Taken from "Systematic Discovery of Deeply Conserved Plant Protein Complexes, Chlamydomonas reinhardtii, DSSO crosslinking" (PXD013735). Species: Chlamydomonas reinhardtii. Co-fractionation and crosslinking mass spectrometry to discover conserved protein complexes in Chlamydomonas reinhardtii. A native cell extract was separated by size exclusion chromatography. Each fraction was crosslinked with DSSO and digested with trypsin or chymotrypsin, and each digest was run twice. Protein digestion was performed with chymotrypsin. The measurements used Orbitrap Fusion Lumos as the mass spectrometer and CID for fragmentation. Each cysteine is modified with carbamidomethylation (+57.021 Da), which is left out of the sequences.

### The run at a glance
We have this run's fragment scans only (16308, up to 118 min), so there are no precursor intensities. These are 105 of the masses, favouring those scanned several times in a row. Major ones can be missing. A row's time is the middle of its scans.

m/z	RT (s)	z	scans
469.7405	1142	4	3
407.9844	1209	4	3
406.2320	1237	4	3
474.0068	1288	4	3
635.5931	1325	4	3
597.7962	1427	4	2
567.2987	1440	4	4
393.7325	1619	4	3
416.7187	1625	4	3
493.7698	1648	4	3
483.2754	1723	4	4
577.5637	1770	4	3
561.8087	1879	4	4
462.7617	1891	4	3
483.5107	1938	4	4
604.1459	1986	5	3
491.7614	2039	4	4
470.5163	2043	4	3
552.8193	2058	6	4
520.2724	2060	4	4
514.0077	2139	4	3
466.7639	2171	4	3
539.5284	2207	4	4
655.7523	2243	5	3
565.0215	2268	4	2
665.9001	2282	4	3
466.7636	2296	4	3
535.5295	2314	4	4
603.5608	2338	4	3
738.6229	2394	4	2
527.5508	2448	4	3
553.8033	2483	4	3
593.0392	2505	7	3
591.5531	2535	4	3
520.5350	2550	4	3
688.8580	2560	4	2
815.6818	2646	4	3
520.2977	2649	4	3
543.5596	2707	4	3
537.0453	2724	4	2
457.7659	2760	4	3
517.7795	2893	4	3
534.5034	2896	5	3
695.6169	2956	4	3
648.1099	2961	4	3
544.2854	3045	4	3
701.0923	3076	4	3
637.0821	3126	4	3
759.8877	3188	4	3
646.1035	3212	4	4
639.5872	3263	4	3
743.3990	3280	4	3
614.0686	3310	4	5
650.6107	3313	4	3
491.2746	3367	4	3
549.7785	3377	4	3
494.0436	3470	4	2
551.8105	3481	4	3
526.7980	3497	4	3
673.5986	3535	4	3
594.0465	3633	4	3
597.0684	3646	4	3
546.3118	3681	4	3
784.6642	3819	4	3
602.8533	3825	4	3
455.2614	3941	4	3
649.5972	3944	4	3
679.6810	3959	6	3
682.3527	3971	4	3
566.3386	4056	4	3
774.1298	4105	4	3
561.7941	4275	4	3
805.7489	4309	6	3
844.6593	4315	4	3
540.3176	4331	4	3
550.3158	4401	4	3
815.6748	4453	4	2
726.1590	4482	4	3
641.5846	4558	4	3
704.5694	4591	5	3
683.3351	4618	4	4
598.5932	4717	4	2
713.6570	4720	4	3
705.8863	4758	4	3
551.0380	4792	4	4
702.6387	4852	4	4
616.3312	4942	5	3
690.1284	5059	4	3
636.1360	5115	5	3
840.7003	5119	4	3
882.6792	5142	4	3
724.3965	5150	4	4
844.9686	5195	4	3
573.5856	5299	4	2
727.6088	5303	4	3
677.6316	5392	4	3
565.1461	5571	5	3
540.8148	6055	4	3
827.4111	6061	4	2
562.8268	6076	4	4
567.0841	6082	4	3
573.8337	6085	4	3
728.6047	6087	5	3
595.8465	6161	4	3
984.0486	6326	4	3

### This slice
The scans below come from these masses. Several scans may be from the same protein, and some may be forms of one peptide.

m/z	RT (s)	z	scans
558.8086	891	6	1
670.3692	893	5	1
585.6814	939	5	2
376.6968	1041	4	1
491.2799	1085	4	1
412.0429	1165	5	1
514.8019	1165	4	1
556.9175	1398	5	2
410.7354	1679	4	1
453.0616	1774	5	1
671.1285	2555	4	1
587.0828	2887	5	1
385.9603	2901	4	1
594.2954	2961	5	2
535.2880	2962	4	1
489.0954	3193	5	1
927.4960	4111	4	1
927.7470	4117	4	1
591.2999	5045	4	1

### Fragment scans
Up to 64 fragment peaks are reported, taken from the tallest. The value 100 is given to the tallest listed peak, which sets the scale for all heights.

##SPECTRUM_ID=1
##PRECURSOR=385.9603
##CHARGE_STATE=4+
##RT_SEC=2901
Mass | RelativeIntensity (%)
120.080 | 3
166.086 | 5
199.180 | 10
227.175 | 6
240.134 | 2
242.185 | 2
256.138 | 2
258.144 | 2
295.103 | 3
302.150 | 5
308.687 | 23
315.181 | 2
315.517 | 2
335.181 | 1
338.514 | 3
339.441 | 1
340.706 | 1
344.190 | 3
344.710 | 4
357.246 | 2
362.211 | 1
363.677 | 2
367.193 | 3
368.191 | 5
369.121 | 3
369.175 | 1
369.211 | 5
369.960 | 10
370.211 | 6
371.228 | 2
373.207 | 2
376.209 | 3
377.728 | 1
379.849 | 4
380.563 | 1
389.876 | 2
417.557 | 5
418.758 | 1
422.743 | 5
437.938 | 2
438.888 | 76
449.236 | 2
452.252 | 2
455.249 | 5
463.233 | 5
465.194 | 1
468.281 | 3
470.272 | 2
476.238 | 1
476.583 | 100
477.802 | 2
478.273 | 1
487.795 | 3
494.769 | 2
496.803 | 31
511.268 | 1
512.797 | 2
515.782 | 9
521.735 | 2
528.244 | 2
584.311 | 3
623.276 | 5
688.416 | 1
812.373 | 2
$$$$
ID: ILM[+15.9949]HWVEVRRW
Confidence: high
Alternative assignments: n/a
Ion assignments:
308.687: y4++
373.207: y5++
422.743: y6++
515.782: y7++
344.190: y7+++
584.311: y8++
389.876: y8+++
438.888: y9+++
476.583: y10+++
227.175: b2
511.268: b4
256.138: b4++
463.233: b7++
199.180: a2
369.960: parent-CH4SO++++
370.211: parent-CH4SO++++ isotope

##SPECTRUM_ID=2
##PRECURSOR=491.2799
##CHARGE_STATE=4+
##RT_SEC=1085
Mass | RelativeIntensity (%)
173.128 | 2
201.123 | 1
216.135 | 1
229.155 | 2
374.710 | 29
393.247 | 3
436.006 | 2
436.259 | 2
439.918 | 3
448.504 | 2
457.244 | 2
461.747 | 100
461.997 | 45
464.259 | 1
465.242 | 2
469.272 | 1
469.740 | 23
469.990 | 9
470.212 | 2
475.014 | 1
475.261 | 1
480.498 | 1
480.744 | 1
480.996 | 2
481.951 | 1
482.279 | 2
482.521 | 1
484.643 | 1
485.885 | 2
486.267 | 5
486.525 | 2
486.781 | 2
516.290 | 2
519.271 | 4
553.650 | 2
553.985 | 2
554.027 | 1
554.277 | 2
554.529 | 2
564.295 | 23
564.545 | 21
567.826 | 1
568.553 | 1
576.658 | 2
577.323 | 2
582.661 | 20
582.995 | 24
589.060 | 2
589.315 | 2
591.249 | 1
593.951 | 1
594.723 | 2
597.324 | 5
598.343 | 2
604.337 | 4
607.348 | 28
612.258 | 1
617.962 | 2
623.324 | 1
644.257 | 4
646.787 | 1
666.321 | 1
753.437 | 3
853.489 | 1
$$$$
ID: SKSLVEGKRLDTKCRAL as its M+1 isotope
Confidence: low
Alternative assignments: n/a
Ion assignments:
519.271: y4
374.710: y6++
439.918: y11+++
553.650: y14+++
582.661: y15+++
469.272: y16++++
216.135: b2
607.348: b11++
598.343: b11-H2O++
486.525: parent-H2O++++
486.267: int(RLDT)
486.781: parent-H2O++++ isotope
553.985: y14+++ isotope
582.995: y15+++ isotope

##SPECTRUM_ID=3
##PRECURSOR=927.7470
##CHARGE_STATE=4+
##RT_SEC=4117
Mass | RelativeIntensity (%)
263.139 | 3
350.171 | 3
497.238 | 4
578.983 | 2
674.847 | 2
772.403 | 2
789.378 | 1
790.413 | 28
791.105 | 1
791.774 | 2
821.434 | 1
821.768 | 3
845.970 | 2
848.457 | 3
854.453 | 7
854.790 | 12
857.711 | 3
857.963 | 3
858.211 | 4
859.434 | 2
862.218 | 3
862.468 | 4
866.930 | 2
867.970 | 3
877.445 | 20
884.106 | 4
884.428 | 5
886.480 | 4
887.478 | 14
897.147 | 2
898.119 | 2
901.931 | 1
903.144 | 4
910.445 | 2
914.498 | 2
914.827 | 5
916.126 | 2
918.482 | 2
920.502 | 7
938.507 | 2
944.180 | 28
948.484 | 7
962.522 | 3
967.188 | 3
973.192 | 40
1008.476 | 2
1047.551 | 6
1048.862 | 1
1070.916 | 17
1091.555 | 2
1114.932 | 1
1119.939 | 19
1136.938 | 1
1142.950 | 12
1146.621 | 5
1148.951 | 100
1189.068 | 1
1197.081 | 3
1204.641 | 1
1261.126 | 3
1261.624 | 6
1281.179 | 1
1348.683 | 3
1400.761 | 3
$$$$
ID: SARKAPAPSRNVQTQAAPTVNNTTVVVASPPVFSPF as its M+1 isotope
Confidence: fairly high
Alternative assignments: n/a
Ion assignments:
263.139: y2
350.171: y3
497.238: y4
790.413: y7
877.445: y8
948.484: y9
1047.551: y10
1146.621: y11
867.970: b17++
578.983: b17+++
821.434: b24+++
1281.179: b25++
854.453: b25+++
887.478: b26+++
920.502: b27+++
944.180: b28+++
973.192: b29+++
1070.916: b32+++
1119.939: b33+++
1148.951: b34+++
772.403: y7-H2O
859.434: y8-H2O
821.768: b24+++ isotope
854.790: b25+++ isotope

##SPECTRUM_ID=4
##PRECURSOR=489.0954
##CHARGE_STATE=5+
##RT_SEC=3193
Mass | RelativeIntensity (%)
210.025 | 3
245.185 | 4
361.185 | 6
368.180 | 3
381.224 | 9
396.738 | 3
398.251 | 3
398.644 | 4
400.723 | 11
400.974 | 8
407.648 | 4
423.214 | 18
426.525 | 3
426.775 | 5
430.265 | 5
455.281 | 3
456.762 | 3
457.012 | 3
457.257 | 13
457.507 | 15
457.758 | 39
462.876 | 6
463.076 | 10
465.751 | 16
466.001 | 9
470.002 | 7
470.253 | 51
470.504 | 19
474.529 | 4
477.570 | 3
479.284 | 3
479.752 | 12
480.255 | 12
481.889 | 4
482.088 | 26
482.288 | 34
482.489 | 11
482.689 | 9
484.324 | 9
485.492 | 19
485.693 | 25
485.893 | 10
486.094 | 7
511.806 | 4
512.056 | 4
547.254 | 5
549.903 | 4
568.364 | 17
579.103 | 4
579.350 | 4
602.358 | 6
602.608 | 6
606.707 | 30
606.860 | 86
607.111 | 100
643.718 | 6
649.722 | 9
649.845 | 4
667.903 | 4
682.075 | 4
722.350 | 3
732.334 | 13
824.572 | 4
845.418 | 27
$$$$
ID: QRLPEDLQPRLRDKLVPRVL
Confidence: fairly high
Alternative assignments: n/a
Ion assignments:
484.324: y4
824.572: y7
568.364: y14+++
606.707: y15+++
649.722: y16+++
682.075: y17+++
398.251: b3
381.224: b3-NH3
722.350: b6-NH3
361.185: b6-H2O++
485.492: parent-H2O^5
485.693: parent-NH3^5
485.893: parent-NH3^5 isotope
486.094: parent-NH3^5 2nd isotope

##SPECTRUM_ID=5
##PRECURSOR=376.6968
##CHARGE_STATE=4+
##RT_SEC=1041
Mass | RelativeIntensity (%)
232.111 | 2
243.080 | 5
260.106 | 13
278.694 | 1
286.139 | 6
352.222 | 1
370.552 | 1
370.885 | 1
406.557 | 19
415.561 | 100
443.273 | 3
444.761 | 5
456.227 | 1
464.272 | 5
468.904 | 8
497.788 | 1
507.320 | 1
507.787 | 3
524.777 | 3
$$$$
ID: VCPVCNAPKRRF
Confidence: fairly high
Alternative assignments: n/a
Ion assignments:
352.222: y5++
444.761: y7++
524.777: y8++
415.561: y10+++
468.904: y11+++
260.106: b2
456.227: b4
232.111: a2

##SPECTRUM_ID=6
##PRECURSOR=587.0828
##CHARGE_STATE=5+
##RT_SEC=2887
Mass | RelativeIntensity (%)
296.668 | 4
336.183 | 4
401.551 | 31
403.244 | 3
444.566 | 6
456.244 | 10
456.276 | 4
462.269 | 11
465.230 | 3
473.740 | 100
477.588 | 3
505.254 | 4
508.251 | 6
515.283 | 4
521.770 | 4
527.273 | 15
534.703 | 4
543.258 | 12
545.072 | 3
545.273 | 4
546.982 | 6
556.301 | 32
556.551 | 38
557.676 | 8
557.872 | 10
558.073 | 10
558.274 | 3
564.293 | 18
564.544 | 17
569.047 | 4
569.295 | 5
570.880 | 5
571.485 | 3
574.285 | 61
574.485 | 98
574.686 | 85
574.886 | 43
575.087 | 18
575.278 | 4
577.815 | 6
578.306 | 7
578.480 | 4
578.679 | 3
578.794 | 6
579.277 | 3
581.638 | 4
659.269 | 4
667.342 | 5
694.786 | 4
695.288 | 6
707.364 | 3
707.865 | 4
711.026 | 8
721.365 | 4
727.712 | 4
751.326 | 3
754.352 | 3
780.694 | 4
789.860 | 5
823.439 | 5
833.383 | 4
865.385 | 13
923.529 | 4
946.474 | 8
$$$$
ID: TRAARDIRFDEVLASSCM[+15.9949]EDRNRF
Confidence: fairly high
Alternative assignments: n/a
Ion assignments:
296.668: y4++
707.364: y5
659.269: y10++
694.786: y11++
751.326: y12++
865.385: y14++
754.352: y18+++
336.183: b6++
401.551: b10+++
444.566: b11+++
477.588: b12+++
515.283: b13+++
780.694: b20+++
833.383: y14-CH4SO++
574.285: parent-CH4SO^5
574.485: parent-CH4SO^5 isotope
574.686: parent-CH4SO^5 2nd isotope
574.886: parent-CH4SO^5 3rd isotope
695.288: y11++ isotope

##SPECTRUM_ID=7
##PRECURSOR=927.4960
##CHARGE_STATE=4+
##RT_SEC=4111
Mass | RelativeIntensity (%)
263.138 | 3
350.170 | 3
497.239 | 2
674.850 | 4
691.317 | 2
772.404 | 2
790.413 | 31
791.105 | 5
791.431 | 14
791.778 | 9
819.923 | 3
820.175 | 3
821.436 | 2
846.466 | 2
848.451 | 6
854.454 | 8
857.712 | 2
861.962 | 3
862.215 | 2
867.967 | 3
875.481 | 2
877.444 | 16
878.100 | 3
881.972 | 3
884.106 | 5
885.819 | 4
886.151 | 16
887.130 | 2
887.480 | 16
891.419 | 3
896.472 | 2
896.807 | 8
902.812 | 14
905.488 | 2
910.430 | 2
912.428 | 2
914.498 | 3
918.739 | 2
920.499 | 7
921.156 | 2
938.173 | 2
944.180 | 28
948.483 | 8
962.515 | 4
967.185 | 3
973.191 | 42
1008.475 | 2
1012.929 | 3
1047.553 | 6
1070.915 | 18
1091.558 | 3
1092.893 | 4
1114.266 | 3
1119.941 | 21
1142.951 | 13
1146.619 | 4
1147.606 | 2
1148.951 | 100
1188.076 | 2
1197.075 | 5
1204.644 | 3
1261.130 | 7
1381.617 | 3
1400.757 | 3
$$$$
ID: SARKAPAPSRNVQTQAAPTVNNTTVVVASPPVFSPF
Confidence: fairly high
Alternative assignments: n/a
Ion assignments:
263.138: y2
350.170: y3
497.239: y4
790.413: y7
877.444: y8
948.483: y9
1047.553: y10
1146.619: y11
867.967: b17++
821.436: b24+++
854.454: b25+++
887.480: b26+++
920.499: b27+++
944.180: b28+++
973.191: b29+++
1070.915: b32+++
1119.941: b33+++
1148.951: b34+++
772.404: y7-H2O

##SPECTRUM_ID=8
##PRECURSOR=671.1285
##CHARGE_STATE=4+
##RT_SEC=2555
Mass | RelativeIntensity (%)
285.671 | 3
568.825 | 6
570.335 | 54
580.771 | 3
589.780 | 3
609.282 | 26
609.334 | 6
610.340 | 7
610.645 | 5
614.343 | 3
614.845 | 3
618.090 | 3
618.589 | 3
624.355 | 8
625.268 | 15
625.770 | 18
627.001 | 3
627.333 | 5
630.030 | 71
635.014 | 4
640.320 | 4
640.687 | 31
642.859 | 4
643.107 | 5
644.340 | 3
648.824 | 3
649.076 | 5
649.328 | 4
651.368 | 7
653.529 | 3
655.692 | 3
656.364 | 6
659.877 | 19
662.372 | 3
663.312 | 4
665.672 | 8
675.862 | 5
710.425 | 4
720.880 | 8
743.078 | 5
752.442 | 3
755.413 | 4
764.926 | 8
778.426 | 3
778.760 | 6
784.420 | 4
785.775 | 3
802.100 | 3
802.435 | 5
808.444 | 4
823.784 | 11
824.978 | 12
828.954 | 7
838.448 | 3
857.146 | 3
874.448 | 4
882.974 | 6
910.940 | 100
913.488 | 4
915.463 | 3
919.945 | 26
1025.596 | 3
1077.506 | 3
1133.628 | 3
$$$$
ID: IVDKALQEKQSAIVRAQGEAQSAKL
Confidence: medium
Alternative assignments: n/a
Ion assignments:
764.926: y15++
828.954: y16++
823.784: y23+++
618.090: y23++++
642.859: y24++++
1025.596: b9
656.364: b12++
755.413: b21+++
784.420: b22+++
568.825: b10-NH3++
643.107: y24++++ isotope

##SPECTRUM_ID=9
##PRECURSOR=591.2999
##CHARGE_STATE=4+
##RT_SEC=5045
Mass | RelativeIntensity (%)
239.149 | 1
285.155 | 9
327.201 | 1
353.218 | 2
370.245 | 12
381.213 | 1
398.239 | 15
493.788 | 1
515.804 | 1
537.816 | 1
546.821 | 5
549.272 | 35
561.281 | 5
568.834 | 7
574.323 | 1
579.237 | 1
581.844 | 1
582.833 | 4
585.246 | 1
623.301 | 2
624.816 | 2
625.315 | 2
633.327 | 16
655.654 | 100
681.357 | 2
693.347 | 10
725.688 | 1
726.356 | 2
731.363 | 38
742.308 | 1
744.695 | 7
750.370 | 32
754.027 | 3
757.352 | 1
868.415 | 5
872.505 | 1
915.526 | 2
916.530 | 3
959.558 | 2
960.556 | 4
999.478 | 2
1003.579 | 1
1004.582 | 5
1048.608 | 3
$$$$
ID: IGNLPADIAERDVRDEFERF
Confidence: fairly high
Alternative assignments: n/a
Ion assignments:
549.272: y8++
561.281: y13+++
623.301: y15+++
655.654: y16+++
693.347: y17+++
731.363: y18+++
750.370: y19+++
285.155: b3
398.239: b4
681.357: b7
633.327: b12++
381.213: b4-NH3
624.816: b12-NH3++
370.245: a4
625.315: b12-NH3++ isotope

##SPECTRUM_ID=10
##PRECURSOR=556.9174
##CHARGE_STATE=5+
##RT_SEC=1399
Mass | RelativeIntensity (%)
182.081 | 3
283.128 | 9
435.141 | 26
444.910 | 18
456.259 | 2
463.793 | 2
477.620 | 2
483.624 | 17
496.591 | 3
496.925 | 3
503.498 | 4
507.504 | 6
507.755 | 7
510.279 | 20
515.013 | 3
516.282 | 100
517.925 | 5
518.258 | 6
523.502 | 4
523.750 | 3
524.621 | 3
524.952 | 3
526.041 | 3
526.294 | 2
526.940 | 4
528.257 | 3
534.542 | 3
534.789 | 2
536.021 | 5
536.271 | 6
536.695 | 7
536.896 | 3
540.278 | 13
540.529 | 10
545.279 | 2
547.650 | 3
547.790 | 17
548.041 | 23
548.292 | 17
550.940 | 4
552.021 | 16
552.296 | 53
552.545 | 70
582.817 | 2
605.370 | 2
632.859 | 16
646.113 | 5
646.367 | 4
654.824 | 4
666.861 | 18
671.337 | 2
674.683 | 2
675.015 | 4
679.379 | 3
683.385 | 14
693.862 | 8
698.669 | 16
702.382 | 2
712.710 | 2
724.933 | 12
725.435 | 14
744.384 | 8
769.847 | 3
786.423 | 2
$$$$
ID: AKTKTKSPAKPAPAAPANLDTEVAKKF
Confidence: low
Alternative assignments: n/a
Ion assignments:
582.817: y10++
666.861: y12++
444.910: y12+++
702.382: y13++
786.423: y15++
524.621: y15+++
679.379: y20+++
605.370: b12++
724.933: b15++
483.624: b15+++
693.862: y13-NH3++
524.952: y15+++ isotope
725.435: b15++ isotope

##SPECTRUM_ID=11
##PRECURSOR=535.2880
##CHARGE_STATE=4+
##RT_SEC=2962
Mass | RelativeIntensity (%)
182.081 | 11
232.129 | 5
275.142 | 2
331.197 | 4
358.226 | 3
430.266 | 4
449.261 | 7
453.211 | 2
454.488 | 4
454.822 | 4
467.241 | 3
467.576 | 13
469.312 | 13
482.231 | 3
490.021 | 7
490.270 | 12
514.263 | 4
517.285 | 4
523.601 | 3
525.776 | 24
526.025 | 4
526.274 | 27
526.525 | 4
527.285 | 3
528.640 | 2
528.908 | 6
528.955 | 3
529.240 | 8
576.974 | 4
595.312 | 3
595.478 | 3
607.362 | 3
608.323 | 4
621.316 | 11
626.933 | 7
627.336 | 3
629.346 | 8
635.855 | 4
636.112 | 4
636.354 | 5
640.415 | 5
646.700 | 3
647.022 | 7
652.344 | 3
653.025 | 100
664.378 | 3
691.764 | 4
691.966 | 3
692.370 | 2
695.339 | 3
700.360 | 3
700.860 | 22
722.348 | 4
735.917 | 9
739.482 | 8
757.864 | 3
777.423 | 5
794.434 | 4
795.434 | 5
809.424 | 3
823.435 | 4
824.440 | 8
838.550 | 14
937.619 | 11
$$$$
ID: AIRVIAASDPKM[+15.9949]LDKM[+15.9949]LAY
Confidence: fairly high
Alternative assignments: n/a
Ion assignments:
182.081: y1
621.316: y10++
722.348: y12++
757.864: y13++
449.261: b9++
629.346: b17+++
653.025: b18+++

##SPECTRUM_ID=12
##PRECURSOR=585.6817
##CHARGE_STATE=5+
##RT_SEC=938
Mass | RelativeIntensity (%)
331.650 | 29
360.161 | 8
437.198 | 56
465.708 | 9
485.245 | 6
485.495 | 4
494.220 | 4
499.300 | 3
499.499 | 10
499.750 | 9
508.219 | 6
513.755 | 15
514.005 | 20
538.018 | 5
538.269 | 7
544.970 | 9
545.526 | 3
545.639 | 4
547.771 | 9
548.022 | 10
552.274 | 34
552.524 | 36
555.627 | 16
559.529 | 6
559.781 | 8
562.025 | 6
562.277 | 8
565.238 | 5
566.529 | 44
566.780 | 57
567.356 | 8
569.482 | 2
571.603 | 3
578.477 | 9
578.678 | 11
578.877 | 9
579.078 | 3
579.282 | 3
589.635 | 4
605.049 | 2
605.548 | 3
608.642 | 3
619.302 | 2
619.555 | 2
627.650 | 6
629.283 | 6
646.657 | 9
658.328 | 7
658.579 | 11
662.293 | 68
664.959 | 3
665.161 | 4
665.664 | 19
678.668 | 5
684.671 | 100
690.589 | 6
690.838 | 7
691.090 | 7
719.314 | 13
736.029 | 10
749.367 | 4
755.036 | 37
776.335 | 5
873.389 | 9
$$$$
ID: SRRADRGPPARGGGGGGGFGGGGGPGGPGGREM[+15.9949]
Confidence: fairly high
Alternative assignments: n/a
Ion assignments:
508.219: y4
565.238: y5
662.293: y6
331.650: y6++
719.314: y7
360.161: y7++
776.335: y8
873.389: y9
437.198: y9++
465.708: y10++
494.220: y11++
589.635: b19+++
608.642: b20+++
627.650: b21+++
646.657: b22+++
665.664: b23+++
684.671: b24+++
736.029: b26+++
755.036: b27+++

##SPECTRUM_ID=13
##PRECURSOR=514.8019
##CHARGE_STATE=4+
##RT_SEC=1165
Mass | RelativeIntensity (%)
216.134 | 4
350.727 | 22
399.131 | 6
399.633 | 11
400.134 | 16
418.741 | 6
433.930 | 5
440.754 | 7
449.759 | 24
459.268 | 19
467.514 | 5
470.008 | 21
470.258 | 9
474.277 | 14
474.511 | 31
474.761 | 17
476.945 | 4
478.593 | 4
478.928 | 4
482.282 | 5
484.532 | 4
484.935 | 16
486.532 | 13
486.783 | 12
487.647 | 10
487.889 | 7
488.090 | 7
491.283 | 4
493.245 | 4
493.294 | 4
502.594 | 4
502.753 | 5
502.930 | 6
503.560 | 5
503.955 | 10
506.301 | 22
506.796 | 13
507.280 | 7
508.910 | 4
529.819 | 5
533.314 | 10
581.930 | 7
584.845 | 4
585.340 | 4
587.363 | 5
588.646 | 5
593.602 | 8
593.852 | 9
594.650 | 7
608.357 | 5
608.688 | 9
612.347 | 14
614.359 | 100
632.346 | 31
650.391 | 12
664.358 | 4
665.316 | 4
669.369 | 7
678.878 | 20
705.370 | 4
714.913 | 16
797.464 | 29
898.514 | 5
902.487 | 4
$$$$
ID: SKGNLKELQTKEIKNGRL
Confidence: high
Alternative assignments: n/a
Ion assignments:
459.268: y4
587.363: y5
350.727: y6++
529.819: y9++
593.852: y10++
650.391: y11++
433.930: y11+++
714.913: y12++
476.945: y12+++
216.134: b2
614.359: b11++
678.878: b12++
533.314: b14+++
584.845: y10-H2O++
585.340: y10-NH3++

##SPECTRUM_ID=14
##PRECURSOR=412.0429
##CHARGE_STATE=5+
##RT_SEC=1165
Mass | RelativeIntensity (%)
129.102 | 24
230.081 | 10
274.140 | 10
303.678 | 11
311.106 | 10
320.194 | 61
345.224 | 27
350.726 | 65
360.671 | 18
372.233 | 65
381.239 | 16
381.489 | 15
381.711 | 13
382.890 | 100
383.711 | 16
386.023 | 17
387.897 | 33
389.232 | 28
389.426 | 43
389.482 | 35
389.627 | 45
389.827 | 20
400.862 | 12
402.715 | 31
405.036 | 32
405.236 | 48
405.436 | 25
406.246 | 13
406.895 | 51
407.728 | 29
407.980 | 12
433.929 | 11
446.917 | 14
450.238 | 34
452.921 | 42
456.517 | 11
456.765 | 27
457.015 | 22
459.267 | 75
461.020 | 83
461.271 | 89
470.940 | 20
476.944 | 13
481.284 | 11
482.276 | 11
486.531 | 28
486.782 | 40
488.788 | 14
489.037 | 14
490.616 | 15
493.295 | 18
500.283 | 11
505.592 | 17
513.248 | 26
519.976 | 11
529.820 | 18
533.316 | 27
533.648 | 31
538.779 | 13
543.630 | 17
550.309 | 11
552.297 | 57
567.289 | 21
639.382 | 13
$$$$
The same neutral mass as scan 13, in a different charge state and at about the same time. Shared peaks include that scan's b14+++, y4, y6++, y9++, y11+++ and y12+++.
ID: SKGNLKELQTKEIKNGRL
Confidence: high
Alternative assignments: n/a
Ion assignments:
345.224: y3
459.267: y4
350.726: y6++
529.820: y9++
433.929: y11+++
476.944: y12+++
500.283: b5
550.309: b10++
452.921: b12+++
490.616: b13+++
533.316: b14+++
406.246: y7-H2O++
482.276: b5-H2O
533.648: b14+++ isotope

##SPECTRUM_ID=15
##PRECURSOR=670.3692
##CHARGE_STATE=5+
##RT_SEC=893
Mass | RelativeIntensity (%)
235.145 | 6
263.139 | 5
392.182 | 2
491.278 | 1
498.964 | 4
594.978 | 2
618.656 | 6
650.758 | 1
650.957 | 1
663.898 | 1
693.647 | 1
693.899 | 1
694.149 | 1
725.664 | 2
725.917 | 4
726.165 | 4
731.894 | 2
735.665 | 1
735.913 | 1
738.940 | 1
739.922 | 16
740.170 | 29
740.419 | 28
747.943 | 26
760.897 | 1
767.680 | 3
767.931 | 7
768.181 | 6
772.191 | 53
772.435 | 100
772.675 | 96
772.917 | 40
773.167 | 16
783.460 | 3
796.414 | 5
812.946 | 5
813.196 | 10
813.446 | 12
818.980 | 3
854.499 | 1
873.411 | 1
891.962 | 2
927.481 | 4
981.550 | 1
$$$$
ID: VYEGGAPAGAPKKSGGAAAAAAPAPAAEAGGKGKKGKK
Confidence: low
Alternative assignments: n/a
Ion assignments:
663.898: y14++
747.943: y16++
498.964: y16+++
783.460: y17++
818.980: y18++
854.499: y19++
263.139: b2
392.182: b3
873.411: b10
891.962: b21++
594.978: b21+++
927.481: b22++
618.656: b22+++
738.940: y16-H2O++
235.145: a2

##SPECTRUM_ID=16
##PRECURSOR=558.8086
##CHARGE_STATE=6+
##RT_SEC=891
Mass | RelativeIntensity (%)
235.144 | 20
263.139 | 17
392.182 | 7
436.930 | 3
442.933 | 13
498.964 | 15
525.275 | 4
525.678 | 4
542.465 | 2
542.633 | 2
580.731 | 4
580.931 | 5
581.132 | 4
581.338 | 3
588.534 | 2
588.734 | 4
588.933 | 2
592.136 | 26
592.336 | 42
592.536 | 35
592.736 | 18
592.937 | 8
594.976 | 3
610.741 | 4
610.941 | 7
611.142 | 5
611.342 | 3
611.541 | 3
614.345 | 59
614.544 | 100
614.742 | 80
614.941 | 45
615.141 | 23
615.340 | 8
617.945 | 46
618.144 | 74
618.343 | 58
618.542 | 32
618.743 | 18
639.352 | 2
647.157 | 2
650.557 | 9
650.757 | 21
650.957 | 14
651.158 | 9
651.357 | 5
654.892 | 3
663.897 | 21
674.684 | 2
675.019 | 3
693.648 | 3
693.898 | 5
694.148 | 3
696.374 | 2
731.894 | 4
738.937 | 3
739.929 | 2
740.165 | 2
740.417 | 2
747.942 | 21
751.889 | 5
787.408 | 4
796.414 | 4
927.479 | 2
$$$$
ID: VYEGGAPAGAPKKSGGAAAAAAPAPAAEAGGKGKKGKK
Confidence: low
Alternative assignments: n/a
Ion assignments:
663.897: y14++
442.933: y14+++
747.942: y16++
498.964: y16+++
263.139: b2
392.182: b3
594.976: b21+++
927.479: b22++
674.684: b24+++
654.892: y14-H2O++
738.937: y16-H2O++
235.144: a2
675.019: b24+++ isotope

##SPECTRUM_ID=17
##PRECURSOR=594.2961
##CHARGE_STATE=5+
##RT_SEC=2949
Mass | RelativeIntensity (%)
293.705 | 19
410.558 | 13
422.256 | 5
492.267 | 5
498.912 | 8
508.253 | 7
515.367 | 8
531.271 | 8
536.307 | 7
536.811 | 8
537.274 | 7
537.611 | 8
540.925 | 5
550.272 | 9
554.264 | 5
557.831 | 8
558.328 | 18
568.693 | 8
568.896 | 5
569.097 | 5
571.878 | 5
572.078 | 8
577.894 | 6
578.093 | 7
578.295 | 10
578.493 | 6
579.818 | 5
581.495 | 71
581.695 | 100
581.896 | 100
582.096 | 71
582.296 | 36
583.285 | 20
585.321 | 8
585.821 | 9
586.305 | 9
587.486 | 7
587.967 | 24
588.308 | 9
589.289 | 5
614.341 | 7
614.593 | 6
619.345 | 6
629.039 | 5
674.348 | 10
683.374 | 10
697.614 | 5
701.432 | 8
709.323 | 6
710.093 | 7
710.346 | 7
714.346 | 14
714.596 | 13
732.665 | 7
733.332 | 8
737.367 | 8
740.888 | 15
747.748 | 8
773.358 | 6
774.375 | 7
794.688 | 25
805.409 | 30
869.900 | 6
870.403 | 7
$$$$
ID: VARKPPGFAFM[+15.9949]EM[+15.9949]EDDRDAADAVRKL
Confidence: fairly high
Alternative assignments: n/a
Ion assignments:
515.367: y4
293.705: y5++
701.432: y6
422.256: y8++
410.558: y11+++
737.367: y13++
540.925: y14+++
536.307: b10++
674.348: b12++
498.912: b13+++
869.900: b15++
732.665: b19+++
794.688: b21+++
581.495: parent-CH4SO^5
536.811: b10++ isotope
581.695: parent-CH4SO^5 isotope
581.896: parent-CH4SO^5 2nd isotope
582.096: parent-CH4SO^5 3rd isotope
870.403: b15++ isotope

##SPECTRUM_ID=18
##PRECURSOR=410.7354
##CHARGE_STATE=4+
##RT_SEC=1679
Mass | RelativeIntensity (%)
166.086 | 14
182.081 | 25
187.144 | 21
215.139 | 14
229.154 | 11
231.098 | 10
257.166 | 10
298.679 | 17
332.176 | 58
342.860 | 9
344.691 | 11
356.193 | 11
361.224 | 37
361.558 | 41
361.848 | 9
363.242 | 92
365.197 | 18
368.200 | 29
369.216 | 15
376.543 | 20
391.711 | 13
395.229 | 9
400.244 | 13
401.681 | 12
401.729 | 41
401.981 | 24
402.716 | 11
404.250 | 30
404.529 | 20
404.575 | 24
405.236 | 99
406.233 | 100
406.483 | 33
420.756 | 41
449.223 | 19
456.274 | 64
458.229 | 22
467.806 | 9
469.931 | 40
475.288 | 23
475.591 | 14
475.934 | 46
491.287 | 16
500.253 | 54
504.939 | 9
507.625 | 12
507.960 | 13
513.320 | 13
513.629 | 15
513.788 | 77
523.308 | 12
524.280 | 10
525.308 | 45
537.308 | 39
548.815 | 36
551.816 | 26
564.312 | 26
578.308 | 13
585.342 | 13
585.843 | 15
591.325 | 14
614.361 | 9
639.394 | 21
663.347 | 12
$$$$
ID: TLRAATDADLPARRL
Confidence: high
Alternative assignments: n/a
Ion assignments:
363.242: y6++
420.756: y7++
456.274: y8++
513.788: y9++
342.860: y9+++
564.312: y10++
376.543: y10+++
475.934: y13+++
513.629: y14+++
215.139: b2
614.361: b6
365.197: b7++
458.229: b9++
298.679: b6-H2O++
356.193: b7-H2O++
391.711: b8-H2O++
449.223: b9-H2O++
187.144: a2
406.233: parent-H2O++++
406.483: parent-NH3++++

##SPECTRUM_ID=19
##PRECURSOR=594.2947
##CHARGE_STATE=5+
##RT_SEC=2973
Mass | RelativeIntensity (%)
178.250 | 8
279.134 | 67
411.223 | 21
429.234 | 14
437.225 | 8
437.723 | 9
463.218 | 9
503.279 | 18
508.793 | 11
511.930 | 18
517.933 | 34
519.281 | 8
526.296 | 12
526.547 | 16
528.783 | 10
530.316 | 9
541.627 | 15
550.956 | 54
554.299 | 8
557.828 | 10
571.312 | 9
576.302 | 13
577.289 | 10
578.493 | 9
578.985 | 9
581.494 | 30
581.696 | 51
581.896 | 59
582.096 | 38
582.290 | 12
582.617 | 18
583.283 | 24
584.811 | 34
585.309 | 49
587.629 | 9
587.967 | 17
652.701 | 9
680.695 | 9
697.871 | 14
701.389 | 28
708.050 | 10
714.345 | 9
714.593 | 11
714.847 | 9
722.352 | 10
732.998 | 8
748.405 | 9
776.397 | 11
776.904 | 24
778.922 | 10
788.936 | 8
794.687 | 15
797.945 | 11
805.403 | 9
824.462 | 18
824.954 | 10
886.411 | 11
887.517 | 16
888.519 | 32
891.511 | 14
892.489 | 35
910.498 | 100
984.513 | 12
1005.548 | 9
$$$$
ID: VARKPPGFAFM[+15.9949]EM[+15.9949]EDDRDAADAVRKL
Confidence: low
Alternative assignments: n/a
Ion assignments:
557.828: y10++
794.687: b21+++
581.494: parent-CH4SO^5
581.696: parent-CH4SO^5 isotope
581.896: parent-CH4SO^5 2nd isotope
582.096: parent-CH4SO^5 3rd isotope

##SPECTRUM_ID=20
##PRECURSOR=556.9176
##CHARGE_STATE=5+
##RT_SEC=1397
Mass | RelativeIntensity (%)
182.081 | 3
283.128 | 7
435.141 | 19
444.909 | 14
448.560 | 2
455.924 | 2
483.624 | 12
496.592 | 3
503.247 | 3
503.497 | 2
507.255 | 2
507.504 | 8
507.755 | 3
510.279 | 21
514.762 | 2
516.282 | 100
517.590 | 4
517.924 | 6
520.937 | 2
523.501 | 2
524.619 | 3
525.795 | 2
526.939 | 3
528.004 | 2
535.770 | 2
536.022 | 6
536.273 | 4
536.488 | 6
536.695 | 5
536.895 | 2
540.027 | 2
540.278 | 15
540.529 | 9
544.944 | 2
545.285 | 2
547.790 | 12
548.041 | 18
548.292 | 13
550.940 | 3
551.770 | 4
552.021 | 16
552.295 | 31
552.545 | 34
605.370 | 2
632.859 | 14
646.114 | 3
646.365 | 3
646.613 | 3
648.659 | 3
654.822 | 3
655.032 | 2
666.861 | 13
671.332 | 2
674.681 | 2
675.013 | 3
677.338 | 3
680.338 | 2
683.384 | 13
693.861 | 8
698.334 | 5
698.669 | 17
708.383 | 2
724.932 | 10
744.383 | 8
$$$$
ID: AKTKTKSPAKPAPAAPANLDTEVAKKF
Confidence: low
Alternative assignments: n/a
Ion assignments:
525.795: y9++
666.861: y12++
444.909: y12+++
524.619: y15+++
548.292: y16+++
708.383: y21+++
605.370: b12++
724.932: b15++
483.624: b15+++
693.861: y13-NH3++

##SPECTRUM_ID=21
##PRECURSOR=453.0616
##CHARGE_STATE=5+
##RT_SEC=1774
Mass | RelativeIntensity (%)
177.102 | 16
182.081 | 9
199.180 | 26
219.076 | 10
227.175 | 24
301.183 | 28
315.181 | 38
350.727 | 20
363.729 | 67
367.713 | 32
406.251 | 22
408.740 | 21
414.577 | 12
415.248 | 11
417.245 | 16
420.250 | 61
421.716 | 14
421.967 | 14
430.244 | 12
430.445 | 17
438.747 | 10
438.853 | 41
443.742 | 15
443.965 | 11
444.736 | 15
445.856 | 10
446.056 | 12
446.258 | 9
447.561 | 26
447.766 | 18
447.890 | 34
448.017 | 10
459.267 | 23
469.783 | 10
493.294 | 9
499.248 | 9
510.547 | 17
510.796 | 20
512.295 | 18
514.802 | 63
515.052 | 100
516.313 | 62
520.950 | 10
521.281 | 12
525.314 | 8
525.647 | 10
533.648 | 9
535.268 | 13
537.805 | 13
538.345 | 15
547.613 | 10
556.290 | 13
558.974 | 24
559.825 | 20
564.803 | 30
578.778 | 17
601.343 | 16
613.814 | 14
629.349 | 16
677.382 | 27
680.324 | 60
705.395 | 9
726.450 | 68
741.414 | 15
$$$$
ID: unassigned

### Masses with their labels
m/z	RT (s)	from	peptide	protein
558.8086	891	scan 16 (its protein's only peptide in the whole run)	VYEGGAPAGAPKKSGGAAAAAAPAPAAEAGGKGKKGKK (uncertain)	Uncharacterized protein (A8HVK4), if the peptide is right (rests on one peptide)
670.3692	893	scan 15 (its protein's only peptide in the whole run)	VYEGGAPAGAPKKSGGAAAAAAPAPAAEAGGKGKKGKK (uncertain)	Uncharacterized protein (A8HVK4), if the peptide is right (rests on one peptide)
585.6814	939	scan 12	SRRADRGPPARGGGGGGGFGGGGGPGGPGGREM[+15.9949]	Uncharacterized protein (A8J4I2)
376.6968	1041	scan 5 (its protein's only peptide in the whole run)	VCPVCNAPKRRF	Uncharacterized protein (A8JGB1) (rests on one peptide)
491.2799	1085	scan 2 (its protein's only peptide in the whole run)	SKSLVEGKRLDTKCRAL as its M+1 isotope (only a guess)	Golgi apparatus protein 1 (A8JFZ2), if the peptide is right (rests on one peptide)
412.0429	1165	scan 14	SKGNLKELQTKEIKNGRL	LhcI-3
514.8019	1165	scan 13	SKGNLKELQTKEIKNGRL	LhcI-3
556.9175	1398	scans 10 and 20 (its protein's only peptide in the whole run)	AKTKTKSPAKPAPAAPANLDTEVAKKF (uncertain)	PB1 domain-containing protein (A0A2K3D9U2), if the peptide is right (rests on one peptide)
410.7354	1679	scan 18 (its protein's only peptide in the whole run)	TLRAATDADLPARRL	Uncharacterized protein (A8J525) (rests on one peptide)
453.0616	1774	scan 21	no label	-
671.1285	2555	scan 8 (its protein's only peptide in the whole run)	IVDKALQEKQSAIVRAQGEAQSAKL (uncertain)	Prohibitin (A8I8V6), if the peptide is right (rests on one peptide)
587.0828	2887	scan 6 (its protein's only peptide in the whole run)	TRAARDIRFDEVLASSCM[+15.9949]EDRNRF	Golgi apparatus protein 1 (A8JFZ2) (rests on one peptide)
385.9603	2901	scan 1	ILM[+15.9949]HWVEVRRW	LhcI-3
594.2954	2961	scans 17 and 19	VARKPPGFAFM[+15.9949]EM[+15.9949]EDDRDAADAVRKL	Uncharacterized protein (A8J4I2)
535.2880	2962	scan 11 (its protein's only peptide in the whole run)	AIRVIAASDPKM[+15.9949]LDKM[+15.9949]LAY	phosphoribosylaminoimidazole carboxylase (A8IJJ8) (rests on one peptide)
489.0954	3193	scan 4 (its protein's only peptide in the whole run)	QRLPEDLQPRLRDKLVPRVL	Guanine nucleotide-binding protein subunit beta-like protein (A0A2K3D224) (rests on one peptide)
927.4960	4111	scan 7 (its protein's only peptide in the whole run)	SARKAPAPSRNVQTQAAPTVNNTTVVVASPPVFSPF	Uncharacterized protein (A8IDH9) (rests on one peptide)
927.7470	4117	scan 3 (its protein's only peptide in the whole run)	SARKAPAPSRNVQTQAAPTVNNTTVVVASPPVFSPF as its M+1 isotope	Uncharacterized protein (A8IDH9) (rests on one peptide)
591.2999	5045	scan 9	IGNLPADIAERDVRDEFERF	Uncharacterized protein (A8J4I2)

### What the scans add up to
- Scans 1, 13 and 14: 2 peptides of Chlorophyll a-b binding protein, chloroplastic (LhcI-3, Q75VY8). These scans cover residues 127-137 and 175-192 of its 257 residues.
- Scans 9, 12 and 17: 3 peptides of Uncharacterized protein (CHLRE_09g408200v5, A8J4I2). These scans cover residues 7-26, 34-59 and 70-102 of its 200 residues. Scan 19 may belong here too.